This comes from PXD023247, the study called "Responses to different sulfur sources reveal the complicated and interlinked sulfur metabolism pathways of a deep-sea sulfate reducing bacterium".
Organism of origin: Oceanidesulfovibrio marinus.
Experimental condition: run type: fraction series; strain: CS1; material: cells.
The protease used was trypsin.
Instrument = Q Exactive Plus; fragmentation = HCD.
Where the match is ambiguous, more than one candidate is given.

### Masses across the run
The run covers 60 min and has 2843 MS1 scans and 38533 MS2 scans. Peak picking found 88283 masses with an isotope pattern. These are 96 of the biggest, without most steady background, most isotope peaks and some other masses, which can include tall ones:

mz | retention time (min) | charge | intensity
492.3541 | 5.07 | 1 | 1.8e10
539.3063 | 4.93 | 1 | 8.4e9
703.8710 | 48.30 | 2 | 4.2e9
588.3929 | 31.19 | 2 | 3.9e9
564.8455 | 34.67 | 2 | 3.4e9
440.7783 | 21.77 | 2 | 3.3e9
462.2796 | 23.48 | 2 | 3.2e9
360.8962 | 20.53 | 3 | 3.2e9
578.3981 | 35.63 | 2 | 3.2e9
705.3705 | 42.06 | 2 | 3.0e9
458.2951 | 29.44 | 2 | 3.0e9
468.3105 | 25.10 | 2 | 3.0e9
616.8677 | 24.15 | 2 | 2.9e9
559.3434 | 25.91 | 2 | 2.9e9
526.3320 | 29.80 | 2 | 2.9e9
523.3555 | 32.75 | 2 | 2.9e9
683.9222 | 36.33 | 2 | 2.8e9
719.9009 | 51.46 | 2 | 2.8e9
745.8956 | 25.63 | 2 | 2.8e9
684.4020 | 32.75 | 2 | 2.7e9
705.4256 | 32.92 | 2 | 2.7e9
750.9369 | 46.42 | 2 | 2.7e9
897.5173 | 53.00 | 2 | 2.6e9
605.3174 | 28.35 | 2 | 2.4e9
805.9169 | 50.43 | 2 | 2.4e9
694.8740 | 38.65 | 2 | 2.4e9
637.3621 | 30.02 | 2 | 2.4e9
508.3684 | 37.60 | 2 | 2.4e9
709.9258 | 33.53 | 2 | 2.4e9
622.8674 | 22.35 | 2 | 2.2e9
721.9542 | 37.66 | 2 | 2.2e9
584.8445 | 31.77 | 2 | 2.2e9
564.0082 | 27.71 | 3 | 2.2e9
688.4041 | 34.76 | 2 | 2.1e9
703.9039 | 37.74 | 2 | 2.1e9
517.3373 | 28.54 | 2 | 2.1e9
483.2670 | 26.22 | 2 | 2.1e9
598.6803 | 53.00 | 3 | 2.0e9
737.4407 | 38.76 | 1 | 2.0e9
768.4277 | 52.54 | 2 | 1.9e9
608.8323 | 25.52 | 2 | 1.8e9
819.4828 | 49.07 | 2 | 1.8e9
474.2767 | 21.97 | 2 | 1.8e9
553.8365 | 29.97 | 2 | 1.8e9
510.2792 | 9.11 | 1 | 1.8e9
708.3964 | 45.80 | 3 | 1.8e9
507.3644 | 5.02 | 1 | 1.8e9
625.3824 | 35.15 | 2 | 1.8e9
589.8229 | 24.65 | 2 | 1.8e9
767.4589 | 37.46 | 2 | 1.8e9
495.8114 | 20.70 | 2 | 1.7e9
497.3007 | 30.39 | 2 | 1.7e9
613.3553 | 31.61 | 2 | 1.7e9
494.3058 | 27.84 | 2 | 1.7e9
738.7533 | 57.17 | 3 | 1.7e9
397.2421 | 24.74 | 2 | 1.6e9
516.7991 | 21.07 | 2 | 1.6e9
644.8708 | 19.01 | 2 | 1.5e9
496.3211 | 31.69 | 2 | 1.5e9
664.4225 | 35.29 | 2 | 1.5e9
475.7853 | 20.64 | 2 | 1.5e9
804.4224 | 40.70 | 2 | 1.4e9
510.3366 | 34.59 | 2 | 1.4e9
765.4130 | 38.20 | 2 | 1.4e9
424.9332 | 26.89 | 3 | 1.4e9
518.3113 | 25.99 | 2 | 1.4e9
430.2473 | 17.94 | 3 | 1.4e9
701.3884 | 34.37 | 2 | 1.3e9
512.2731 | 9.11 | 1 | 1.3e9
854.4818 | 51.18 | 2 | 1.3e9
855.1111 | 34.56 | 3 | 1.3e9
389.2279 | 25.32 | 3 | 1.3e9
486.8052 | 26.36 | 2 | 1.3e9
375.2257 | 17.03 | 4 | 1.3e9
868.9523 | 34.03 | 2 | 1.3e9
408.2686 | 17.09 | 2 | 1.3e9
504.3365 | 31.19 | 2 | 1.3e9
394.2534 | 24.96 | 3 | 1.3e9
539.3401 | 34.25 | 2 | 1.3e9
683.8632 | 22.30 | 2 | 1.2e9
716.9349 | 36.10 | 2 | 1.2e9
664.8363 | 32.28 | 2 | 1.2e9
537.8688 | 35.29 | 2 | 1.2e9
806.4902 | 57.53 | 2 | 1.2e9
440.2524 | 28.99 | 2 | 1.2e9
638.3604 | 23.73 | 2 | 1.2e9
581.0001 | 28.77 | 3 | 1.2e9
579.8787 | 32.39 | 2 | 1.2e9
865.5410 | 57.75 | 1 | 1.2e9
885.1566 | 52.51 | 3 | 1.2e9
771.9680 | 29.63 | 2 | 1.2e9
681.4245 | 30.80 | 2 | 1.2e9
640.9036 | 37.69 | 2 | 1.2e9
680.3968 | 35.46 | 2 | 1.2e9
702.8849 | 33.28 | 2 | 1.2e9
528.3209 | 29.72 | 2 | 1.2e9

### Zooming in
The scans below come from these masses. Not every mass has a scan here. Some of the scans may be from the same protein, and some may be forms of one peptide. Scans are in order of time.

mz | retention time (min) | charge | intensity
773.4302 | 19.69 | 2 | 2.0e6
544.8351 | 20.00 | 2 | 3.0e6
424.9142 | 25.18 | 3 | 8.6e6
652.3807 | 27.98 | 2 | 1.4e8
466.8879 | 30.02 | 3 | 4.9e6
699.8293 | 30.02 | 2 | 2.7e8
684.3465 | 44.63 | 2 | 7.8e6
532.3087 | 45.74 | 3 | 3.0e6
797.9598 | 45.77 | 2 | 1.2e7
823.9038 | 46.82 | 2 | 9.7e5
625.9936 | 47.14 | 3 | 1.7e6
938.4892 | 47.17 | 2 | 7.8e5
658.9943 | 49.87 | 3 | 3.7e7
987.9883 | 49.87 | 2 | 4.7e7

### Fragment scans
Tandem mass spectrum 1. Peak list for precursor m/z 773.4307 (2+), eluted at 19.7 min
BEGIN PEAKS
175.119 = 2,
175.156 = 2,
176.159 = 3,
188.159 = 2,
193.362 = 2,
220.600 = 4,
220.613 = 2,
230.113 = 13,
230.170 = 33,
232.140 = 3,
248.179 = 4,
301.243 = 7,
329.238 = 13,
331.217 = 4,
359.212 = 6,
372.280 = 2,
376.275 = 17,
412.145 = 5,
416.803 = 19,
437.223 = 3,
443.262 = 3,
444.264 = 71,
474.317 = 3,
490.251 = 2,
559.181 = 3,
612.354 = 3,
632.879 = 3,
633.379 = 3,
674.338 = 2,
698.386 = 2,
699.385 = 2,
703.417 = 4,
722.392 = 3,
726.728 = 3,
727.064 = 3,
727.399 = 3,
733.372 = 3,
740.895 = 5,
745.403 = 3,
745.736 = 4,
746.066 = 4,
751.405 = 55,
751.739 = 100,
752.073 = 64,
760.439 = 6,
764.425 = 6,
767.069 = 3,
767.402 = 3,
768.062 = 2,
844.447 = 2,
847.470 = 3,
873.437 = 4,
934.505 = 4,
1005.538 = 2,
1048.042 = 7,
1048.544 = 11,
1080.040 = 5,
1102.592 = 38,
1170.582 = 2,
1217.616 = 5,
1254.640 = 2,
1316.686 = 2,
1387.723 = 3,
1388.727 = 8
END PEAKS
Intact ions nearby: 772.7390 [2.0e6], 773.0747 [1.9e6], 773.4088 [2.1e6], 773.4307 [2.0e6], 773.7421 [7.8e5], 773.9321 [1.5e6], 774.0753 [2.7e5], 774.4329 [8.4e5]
Peptide call: [+229.1629]-VDPASSGPTEK[+229.1629]
P(correct): 99%
Assigned peaks:
m/z 376.275: y1
m/z 703.417: y4
m/z 760.439: y5
m/z 847.470: y6
m/z 934.505: y7
m/z 1005.538: y8
m/z 1102.592: y9
m/z 1217.616: y10
m/z 329.238: b1
m/z 444.264: b2
m/z 612.354: b4
m/z 699.385: b5
m/z 1170.582: b10
m/z 301.243: a1
m/z 764.425: parent-18^2+
m/z 230.170: whole tag

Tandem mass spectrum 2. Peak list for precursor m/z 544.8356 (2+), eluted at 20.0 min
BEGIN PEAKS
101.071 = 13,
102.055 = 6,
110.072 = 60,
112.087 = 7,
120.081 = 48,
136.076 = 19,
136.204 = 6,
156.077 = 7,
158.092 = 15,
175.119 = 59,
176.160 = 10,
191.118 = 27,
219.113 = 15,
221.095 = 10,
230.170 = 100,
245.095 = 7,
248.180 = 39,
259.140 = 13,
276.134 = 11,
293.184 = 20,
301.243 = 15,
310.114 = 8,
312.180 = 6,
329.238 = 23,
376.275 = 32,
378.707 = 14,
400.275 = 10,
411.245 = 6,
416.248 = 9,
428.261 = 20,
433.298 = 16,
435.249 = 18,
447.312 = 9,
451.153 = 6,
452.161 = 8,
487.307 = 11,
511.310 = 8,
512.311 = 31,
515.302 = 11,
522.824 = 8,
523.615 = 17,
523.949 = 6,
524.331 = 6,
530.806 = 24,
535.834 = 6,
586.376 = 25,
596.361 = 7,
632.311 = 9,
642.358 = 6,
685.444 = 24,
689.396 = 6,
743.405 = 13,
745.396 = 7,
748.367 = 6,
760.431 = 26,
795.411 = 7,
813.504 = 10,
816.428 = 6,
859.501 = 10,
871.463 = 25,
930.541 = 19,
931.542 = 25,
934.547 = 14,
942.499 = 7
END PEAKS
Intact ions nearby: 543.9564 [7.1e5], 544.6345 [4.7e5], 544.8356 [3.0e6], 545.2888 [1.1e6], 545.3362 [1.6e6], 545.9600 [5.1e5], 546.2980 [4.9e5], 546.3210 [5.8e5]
Peptide call: [+229.1629]-VASVVQTR
P(correct): 99%
Assigned peaks:
m/z 175.119: y1
m/z 689.396: y6
m/z 760.431: y7
m/z 329.238: b1
m/z 400.275: b2
m/z 487.307: b3
m/z 586.376: b4
m/z 685.444: b5
m/z 813.504: b6
m/z 158.092: y1-17
m/z 259.140: y2-17
m/z 743.405: y7-17
m/z 301.243: a1
m/z 535.834: parent-18^2+
m/z 101.071: immonium Q
m/z 112.087: immonium R-17
m/z 230.170: whole tag

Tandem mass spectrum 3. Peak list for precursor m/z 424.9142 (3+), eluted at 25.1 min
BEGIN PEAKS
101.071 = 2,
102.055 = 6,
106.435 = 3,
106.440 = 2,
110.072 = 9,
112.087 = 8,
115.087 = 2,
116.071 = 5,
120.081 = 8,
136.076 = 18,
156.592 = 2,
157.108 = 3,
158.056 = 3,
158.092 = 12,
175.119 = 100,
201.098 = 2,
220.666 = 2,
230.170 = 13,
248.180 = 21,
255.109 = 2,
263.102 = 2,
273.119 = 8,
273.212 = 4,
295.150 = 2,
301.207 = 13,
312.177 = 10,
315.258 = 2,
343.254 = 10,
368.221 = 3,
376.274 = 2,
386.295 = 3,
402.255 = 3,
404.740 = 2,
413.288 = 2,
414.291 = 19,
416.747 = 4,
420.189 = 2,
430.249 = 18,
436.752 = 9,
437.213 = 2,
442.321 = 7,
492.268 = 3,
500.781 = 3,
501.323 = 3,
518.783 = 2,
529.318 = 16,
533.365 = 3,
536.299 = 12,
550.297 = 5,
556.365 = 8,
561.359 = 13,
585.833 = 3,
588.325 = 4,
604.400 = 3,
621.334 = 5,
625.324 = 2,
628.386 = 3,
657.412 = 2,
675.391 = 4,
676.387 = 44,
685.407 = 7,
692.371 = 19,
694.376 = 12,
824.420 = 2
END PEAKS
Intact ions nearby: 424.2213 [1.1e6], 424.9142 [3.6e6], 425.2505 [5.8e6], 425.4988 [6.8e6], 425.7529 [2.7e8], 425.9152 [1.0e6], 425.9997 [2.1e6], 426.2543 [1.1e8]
Peptide call: [+229.1629]-LVNEYIHR
P(correct): 99%
Assigned peaks:
m/z 175.119: y1
m/z 312.177: y2
m/z 156.592: y2^2+
m/z 588.325: y4
m/z 343.254: b1
m/z 442.321: b2
m/z 556.365: b3
m/z 685.407: b4
m/z 157.108: y1-18
m/z 158.092: y1-17
m/z 295.150: y2-17
m/z 315.258: a1
m/z 657.412: a4
m/z 102.055: immonium E
m/z 110.072: immonium H
m/z 112.087: immonium R-17
m/z 136.076: immonium Y
m/z 230.170: whole tag

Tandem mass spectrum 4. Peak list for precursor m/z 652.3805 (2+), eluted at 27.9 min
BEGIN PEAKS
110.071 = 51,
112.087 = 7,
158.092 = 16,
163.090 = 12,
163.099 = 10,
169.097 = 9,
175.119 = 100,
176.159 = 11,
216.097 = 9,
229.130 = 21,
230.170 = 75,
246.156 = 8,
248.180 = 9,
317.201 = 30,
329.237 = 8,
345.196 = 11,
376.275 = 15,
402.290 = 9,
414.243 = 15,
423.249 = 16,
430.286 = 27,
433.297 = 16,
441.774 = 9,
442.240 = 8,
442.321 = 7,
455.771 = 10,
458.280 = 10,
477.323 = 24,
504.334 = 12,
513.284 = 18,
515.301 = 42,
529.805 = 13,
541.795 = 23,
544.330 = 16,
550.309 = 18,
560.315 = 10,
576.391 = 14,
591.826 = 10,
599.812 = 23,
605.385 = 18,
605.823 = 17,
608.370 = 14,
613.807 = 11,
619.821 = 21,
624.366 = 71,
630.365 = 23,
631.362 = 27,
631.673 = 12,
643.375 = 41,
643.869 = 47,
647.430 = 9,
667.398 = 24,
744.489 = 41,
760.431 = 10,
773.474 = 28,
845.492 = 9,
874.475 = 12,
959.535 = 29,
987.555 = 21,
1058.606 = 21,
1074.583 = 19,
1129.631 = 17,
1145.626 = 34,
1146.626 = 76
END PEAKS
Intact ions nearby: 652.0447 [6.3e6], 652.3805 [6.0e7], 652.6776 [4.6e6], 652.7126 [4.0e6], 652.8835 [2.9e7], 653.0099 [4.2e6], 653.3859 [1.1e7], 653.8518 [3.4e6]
Peptide call: [+229.1629]-SLNSITNVAR
P(correct): 99%
Assigned peaks:
m/z 175.119: y1
m/z 246.156: y2
m/z 560.315: y5
m/z 760.431: y7
m/z 874.475: y8
m/z 987.555: y9
m/z 317.201: b1
m/z 430.286: b2
m/z 544.330: b3
m/z 631.362: b4
m/z 845.492: b6
m/z 959.535: b7
m/z 1058.606: b8
m/z 1129.631: b9
m/z 158.092: y1-17
m/z 229.130: y2-17
m/z 442.240: y4-17
m/z 402.290: a2
m/z 643.375: parent-18^2+
m/z 643.869: parent-17^2+
m/z 112.087: immonium R-17
m/z 230.170: whole tag

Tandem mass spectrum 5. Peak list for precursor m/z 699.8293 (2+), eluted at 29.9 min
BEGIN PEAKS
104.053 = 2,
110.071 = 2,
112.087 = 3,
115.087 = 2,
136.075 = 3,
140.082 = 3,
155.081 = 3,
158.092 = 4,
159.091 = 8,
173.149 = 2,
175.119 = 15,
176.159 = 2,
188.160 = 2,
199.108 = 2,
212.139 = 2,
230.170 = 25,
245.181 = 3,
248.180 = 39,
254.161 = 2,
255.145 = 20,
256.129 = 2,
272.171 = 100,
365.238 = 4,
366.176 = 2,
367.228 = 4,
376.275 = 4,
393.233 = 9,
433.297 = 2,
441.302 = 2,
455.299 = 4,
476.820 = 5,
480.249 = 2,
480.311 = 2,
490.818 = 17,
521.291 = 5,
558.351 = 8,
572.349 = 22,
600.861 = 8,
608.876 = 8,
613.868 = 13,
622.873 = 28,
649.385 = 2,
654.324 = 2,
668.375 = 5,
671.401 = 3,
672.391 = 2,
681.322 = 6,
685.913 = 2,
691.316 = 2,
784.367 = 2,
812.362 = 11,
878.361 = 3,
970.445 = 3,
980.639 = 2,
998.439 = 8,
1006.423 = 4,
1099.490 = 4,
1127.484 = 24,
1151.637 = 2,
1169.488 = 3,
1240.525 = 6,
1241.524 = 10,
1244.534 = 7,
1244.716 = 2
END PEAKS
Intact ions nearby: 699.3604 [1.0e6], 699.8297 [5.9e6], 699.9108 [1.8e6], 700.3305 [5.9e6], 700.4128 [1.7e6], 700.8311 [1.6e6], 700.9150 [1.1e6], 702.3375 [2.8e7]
Peptide call: [+229.1629]-YQC[+57.0215]MWEPR
P(correct): 99%
Assigned peaks:
m/z 175.119: y1
m/z 272.171: y2
m/z 878.361: y6
m/z 1006.423: y7
m/z 393.233: b1
m/z 521.291: b2
m/z 681.322: b3
m/z 812.362: b4
m/z 998.439: b5
m/z 1127.484: b6
m/z 158.092: y1-17
m/z 254.161: y2-18
m/z 255.145: y2-17
m/z 365.238: a1
m/z 784.367: a4
m/z 970.445: a5
m/z 1099.490: a6
m/z 691.316: parent-17^2+
m/z 104.053: immonium M
m/z 112.087: immonium R-17
m/z 136.075: immonium Y
m/z 159.091: immonium W
m/z 230.170: whole tag

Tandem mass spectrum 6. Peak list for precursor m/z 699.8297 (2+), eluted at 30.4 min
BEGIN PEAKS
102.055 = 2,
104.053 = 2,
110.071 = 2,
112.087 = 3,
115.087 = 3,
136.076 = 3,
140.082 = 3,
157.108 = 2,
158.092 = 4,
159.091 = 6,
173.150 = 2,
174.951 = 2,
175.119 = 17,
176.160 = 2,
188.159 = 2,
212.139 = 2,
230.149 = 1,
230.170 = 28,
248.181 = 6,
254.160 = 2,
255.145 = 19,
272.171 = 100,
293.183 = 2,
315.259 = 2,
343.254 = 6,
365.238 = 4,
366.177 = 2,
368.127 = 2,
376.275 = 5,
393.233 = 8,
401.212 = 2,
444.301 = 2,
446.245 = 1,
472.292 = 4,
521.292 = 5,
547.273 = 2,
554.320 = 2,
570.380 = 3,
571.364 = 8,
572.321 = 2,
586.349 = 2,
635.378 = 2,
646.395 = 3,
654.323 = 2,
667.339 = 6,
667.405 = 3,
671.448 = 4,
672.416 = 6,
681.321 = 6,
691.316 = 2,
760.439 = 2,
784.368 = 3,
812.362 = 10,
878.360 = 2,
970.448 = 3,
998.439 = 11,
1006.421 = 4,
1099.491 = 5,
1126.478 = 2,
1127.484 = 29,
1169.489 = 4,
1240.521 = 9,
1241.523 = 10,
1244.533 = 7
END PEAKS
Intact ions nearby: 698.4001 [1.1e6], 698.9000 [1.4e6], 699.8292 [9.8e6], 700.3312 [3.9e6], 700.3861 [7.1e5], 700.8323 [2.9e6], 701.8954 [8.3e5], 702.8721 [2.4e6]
The same precursor as scan 5. Recurring here: scan 5's b3, b4, b5, b6, y1, y2, y6 and y7.
Peptide call: [+229.1629]-YQC[+57.0215]MWEPR
P(correct): 99%
Assigned peaks:
m/z 175.119: y1
m/z 272.171: y2
m/z 401.212: y3
m/z 878.360: y6
m/z 1006.421: y7
m/z 393.233: b1
m/z 521.292: b2
m/z 681.321: b3
m/z 812.362: b4
m/z 998.439: b5
m/z 1127.484: b6
m/z 157.108: y1-18
m/z 158.092: y1-17
m/z 254.160: y2-18
m/z 255.145: y2-17
m/z 365.238: a1
m/z 784.368: a4
m/z 970.448: a5
m/z 1099.491: a6
m/z 691.316: parent-17^2+
m/z 102.055: immonium E
m/z 104.053: immonium M
m/z 112.087: immonium R-17
m/z 136.076: immonium Y
m/z 159.091: immonium W
m/z 230.170: whole tag

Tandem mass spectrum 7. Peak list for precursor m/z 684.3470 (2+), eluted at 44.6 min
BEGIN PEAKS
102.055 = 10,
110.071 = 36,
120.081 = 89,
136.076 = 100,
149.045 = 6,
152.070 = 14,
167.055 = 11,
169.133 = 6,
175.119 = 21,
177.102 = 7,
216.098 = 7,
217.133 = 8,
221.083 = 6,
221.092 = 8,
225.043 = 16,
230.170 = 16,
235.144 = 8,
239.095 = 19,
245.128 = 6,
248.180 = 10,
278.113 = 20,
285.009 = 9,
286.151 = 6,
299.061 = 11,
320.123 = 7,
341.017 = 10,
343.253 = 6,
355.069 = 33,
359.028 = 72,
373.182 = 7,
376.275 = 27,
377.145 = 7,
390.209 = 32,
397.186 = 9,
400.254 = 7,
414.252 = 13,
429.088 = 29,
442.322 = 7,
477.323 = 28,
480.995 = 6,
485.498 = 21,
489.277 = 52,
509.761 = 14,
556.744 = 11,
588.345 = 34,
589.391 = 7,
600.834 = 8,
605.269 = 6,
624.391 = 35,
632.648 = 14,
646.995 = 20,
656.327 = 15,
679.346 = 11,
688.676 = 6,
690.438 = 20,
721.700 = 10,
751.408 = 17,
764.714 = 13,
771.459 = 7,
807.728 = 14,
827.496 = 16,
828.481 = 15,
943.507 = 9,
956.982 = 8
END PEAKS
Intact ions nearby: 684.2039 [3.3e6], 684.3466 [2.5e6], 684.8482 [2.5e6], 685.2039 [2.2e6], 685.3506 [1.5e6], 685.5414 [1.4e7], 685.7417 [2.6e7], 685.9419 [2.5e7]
Peptide call: YGGFDGFFTK[+229.1629]
P(correct): 99%
Assigned peaks:
m/z 376.275: y1
m/z 477.323: y2
m/z 624.391: y3
m/z 771.459: y4
m/z 828.481: y5
m/z 943.507: y6
m/z 221.092: b2
m/z 278.113: b3
m/z 320.123: internal GFD
m/z 377.145: internal GGFD
m/z 120.081: immonium F
m/z 136.076: immonium Y
m/z 230.170: whole tag

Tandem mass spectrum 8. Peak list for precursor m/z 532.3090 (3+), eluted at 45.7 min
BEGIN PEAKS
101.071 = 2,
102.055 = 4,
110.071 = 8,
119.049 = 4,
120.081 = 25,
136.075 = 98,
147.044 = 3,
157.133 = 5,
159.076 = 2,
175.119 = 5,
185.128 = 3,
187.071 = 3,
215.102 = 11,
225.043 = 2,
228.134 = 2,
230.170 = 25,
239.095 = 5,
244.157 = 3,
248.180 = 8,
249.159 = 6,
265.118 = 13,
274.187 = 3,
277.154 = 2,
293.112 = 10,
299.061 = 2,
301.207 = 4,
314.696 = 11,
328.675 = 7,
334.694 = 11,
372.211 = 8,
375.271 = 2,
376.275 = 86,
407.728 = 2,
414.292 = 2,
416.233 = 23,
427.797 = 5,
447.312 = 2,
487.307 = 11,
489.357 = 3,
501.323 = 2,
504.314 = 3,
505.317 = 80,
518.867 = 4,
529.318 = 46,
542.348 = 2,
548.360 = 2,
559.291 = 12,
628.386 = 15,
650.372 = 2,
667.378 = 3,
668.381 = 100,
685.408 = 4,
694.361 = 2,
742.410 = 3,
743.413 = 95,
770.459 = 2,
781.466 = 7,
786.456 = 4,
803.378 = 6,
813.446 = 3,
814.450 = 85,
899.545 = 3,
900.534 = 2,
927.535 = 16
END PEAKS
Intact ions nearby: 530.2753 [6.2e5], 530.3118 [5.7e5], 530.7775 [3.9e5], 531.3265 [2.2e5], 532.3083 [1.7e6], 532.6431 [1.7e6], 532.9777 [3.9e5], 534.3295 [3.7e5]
Peptide call: [+229.1629]-ADIVDAIYEK[+229.1629]
P(correct): 99%
Assigned peaks:
m/z 376.275: y1
m/z 505.317: y2
m/z 668.381: y3
m/z 334.694: y3^2+
m/z 781.466: y4
m/z 301.207: b1
m/z 416.233: b2
m/z 529.318: b3
m/z 628.386: b4
m/z 743.413: b5
m/z 814.450: b6
m/z 927.535: b7
m/z 487.307: y2-18
m/z 244.157: y2-18^2+
m/z 650.372: y3-18
m/z 501.323: a3
m/z 786.456: a6
m/z 157.133: internal AI-28
m/z 159.076: internal DA-28
m/z 185.128: internal AI
m/z 187.071: internal DA
m/z 215.102: internal VD
m/z 249.159: internal IY-28
m/z 265.118: internal YE-28
m/z 277.154: internal IY
m/z 293.112: internal YE
m/z 102.055: immonium E
m/z 136.075: immonium Y
m/z 230.170: whole tag

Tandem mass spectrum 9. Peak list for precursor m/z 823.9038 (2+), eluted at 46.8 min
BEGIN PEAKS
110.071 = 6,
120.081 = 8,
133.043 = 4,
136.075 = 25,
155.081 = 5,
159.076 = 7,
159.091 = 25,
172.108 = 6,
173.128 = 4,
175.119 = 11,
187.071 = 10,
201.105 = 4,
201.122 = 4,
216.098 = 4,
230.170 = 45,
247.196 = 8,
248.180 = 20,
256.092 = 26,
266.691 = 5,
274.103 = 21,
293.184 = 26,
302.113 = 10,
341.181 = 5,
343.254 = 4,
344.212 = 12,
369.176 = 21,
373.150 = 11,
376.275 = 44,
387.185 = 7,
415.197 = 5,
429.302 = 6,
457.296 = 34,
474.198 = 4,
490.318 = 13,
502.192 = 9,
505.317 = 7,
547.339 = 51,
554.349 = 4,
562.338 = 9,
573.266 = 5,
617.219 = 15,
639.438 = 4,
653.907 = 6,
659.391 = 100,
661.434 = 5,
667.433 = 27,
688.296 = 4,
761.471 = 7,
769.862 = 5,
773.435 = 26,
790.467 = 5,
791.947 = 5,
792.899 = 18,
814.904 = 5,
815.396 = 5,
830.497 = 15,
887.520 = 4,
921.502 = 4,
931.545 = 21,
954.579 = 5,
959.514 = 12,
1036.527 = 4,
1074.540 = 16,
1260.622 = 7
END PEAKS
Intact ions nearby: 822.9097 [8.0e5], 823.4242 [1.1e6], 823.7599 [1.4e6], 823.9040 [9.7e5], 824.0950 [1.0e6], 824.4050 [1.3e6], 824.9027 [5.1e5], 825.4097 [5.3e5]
Peptide call: DASLWDWNPGEK[+229.1629]
P(correct): 99%
Assigned peaks:
m/z 376.275: y1
m/z 505.317: y2
m/z 562.338: y3
m/z 659.391: y4
m/z 773.435: y5
m/z 959.514: y6
m/z 1074.540: y7
m/z 1260.622: y8
m/z 187.071: b2
m/z 274.103: b3
m/z 387.185: b4
m/z 573.266: b5
m/z 688.296: b6
m/z 256.092: b3-18
m/z 369.176: b4-18
m/z 159.076: a2
m/z 814.904: parent-18^2+
m/z 815.396: parent-17^2+
m/z 155.081: internal PG
m/z 173.128: internal SL-28
m/z 201.122: internal SL
m/z 302.113: internal WD
m/z 415.197: internal LWD
m/z 159.091: immonium W
m/z 230.170: whole tag

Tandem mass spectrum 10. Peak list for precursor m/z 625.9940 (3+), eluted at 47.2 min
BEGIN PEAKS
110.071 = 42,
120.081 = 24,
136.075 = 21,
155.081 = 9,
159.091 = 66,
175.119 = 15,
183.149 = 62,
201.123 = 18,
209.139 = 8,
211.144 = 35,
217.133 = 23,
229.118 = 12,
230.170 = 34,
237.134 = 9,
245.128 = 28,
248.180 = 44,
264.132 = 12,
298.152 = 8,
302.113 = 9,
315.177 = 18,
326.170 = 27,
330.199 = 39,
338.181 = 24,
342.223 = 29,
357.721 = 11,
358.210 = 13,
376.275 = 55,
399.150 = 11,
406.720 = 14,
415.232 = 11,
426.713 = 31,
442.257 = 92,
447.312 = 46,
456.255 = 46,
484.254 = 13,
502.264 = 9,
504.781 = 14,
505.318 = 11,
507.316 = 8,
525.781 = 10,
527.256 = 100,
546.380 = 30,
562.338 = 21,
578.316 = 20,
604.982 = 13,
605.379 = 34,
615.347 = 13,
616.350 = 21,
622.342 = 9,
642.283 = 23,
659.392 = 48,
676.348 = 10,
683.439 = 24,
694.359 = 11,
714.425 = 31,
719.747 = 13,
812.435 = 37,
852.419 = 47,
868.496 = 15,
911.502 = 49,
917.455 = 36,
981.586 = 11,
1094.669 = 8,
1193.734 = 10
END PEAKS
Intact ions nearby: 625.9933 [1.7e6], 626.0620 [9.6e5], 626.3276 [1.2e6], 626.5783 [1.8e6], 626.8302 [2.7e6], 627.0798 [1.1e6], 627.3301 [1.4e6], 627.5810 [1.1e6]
Compared with scan 9, the neutral mass is about 229.17 Da heavier. Shared peaks include that scan's y1, y2, y3 and y4. Moved by the same mass: scan 9's b4 to 616.350, b6 to 917.455.
Peptide call: [+229.1629]-DASLWDWNPGEK[+229.1629]
P(correct): 99%
Assigned peaks:
m/z 376.275: y1
m/z 505.318: y2
m/z 562.338: y3
m/z 659.392: y4
m/z 330.199: y4^2+
m/z 616.350: b4
m/z 917.455: b6
m/z 159.091: immonium W
m/z 230.170: whole tag

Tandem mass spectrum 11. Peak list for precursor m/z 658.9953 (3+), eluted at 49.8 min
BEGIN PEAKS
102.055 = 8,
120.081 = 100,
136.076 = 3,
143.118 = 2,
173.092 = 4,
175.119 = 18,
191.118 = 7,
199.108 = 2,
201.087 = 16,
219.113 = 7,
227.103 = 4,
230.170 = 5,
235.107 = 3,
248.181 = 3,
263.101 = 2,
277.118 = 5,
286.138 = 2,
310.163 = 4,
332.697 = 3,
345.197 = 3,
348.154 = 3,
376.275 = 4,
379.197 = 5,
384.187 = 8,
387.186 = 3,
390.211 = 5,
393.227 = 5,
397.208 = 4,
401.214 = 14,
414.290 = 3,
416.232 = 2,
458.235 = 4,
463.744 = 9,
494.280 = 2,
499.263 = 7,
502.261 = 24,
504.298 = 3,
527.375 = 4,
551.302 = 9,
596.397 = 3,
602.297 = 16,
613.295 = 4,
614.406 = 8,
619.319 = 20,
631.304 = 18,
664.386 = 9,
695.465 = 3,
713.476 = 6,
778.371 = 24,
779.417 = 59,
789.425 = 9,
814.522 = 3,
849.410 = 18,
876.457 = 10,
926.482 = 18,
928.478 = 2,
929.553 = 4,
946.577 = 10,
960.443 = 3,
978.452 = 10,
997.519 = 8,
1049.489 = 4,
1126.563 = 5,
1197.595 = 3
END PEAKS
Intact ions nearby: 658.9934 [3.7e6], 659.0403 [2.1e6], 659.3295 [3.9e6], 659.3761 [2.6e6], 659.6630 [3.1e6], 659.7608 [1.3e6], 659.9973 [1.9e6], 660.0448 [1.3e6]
Peptide call: [+229.1629]-YTGLDFAEAFETPER
P(correct): 99%
Assigned peaks:
m/z 175.119: y1
m/z 401.214: y3
m/z 502.261: y4
m/z 631.304: y5
m/z 778.371: y6
m/z 849.410: y7
m/z 978.452: y8
m/z 1049.489: y9
m/z 494.280: b2
m/z 551.302: b3
m/z 664.386: b4
m/z 779.417: b5
m/z 926.482: b6
m/z 997.519: b7
m/z 1126.563: b8
m/z 1197.595: b9
m/z 384.187: y3-17
m/z 613.295: y5-18
m/z 960.443: y8-18
m/z 173.092: internal AE-28
m/z 191.118: internal FA-28
m/z 199.108: internal TP
m/z 201.087: internal AE
m/z 219.113: internal FA
m/z 227.103: internal PE
m/z 235.107: internal DF-28
m/z 263.101: internal DF
m/z 277.118: internal FE
m/z 286.138: internal GLD
m/z 348.154: internal FAE
m/z 387.186: internal TGLD
m/z 102.055: immonium E
m/z 120.081: immonium F
m/z 136.076: immonium Y
m/z 230.170: whole tag

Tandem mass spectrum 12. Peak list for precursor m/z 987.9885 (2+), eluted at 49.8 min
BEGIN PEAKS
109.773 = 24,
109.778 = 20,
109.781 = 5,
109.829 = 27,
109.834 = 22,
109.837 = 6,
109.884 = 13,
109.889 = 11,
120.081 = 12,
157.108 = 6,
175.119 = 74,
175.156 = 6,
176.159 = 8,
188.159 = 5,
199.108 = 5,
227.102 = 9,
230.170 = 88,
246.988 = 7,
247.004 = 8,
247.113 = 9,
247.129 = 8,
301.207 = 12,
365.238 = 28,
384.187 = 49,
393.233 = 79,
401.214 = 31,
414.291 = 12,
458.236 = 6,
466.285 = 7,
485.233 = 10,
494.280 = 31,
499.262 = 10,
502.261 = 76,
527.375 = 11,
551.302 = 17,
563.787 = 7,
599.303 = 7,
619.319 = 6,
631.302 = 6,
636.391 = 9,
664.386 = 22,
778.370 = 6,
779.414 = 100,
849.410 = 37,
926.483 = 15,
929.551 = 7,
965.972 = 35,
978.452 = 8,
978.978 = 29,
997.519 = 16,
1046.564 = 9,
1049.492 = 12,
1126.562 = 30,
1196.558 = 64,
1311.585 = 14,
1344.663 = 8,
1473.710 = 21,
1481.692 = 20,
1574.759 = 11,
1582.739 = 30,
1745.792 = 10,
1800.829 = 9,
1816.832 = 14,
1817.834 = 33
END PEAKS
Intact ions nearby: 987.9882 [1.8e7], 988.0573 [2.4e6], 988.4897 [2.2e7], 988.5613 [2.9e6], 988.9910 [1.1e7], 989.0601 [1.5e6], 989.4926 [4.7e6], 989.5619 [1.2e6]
The same neutral mass as scan 11, at another charge and at about the same time. Recurring here: scan 11's y1, y3, y4, y5, y6, y7, y8 and y9.
Peptide call: [+229.1629]-YTGLDFAEAFETPER
P(correct): 99%
Assigned peaks:
m/z 175.119: y1
m/z 401.214: y3
m/z 502.261: y4
m/z 631.302: y5
m/z 778.370: y6
m/z 849.410: y7
m/z 978.452: y8
m/z 1049.492: y9
m/z 1196.558: y10
m/z 1311.585: y11
m/z 1481.692: y13
m/z 1582.739: y14
m/z 393.233: b1
m/z 494.280: b2
m/z 551.302: b3
m/z 664.386: b4
m/z 779.414: b5
m/z 926.483: b6
m/z 997.519: b7
m/z 1126.562: b8
m/z 1344.663: b10
m/z 1473.710: b11
m/z 1574.759: b12
m/z 157.108: y1-18
m/z 384.187: y3-17
m/z 485.233: y4-17
m/z 365.238: a1
m/z 466.285: a2
m/z 636.391: a4
m/z 978.978: parent-18^2+
m/z 199.108: internal TP
m/z 227.102: internal PE
m/z 120.081: immonium F
m/z 230.170: whole tag

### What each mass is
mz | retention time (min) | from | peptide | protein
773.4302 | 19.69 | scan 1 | [+229.1629]-VDPASSGPTEK[+229.1629] | VOC domain-containing protein (A0ABX6NIS8)
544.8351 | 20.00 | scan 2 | [+229.1629]-VASVVQTR | WD40 repeat domain-containing protein (A0A6P1ZGB4)
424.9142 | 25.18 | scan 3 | [+229.1629]-LVNEYIHR | VOC domain-containing protein (A0ABX6NIS8)
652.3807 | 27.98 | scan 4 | [+229.1629]-SLNSITNVAR | VOC domain-containing protein (A0ABX6NIS8)
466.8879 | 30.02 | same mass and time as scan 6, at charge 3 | [+229.1629]-YQC[+57.0215]MWEPR | WD40 repeat domain-containing protein (A0A6P1ZGB4)
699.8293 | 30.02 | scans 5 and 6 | [+229.1629]-YQC[+57.0215]MWEPR | WD40 repeat domain-containing protein (A0A6P1ZGB4)
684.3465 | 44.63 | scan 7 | YGGFDGFFTK[+229.1629] | VOC domain-containing protein (A0ABX6NIS8)
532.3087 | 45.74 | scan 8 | [+229.1629]-ADIVDAIYEK[+229.1629] | Integration host factor subunit alpha (A0A6P1ZKF7)
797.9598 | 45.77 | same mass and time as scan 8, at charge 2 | [+229.1629]-ADIVDAIYEK[+229.1629] | Integration host factor subunit alpha (A0A6P1ZKF7)
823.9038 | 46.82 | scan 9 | DASLWDWNPGEK[+229.1629] | WD40 repeat domain-containing protein (A0A6P1ZGB4)
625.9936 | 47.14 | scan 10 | [+229.1629]-DASLWDWNPGEK[+229.1629] | WD40 repeat domain-containing protein (A0A6P1ZGB4)
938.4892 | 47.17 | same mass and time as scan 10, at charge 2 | [+229.1629]-DASLWDWNPGEK[+229.1629] | WD40 repeat domain-containing protein (A0A6P1ZGB4)
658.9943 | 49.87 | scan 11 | [+229.1629]-YTGLDFAEAFETPER | VOC domain-containing protein (A0ABX6NIS8)
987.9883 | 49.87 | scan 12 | [+229.1629]-YTGLDFAEAFETPER | VOC domain-containing protein (A0ABX6NIS8)

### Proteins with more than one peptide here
- Scans 1, 3, 4, 7, 11 and 12: 5 peptides of VOC domain-containing protein (E8L03_17185, A0ABX6NIS8). These scans cover residues 55-69, 234-243, 261-271 and 329-346 of its 359 residues.
- Scans 2, 5, 6, 9 and 10: 3 peptides of WD40 repeat domain-containing protein (DQK91_09075, A0A6P1ZGB4). These scans cover residues 3-14, 158-165 and 232-239 of its 423 residues.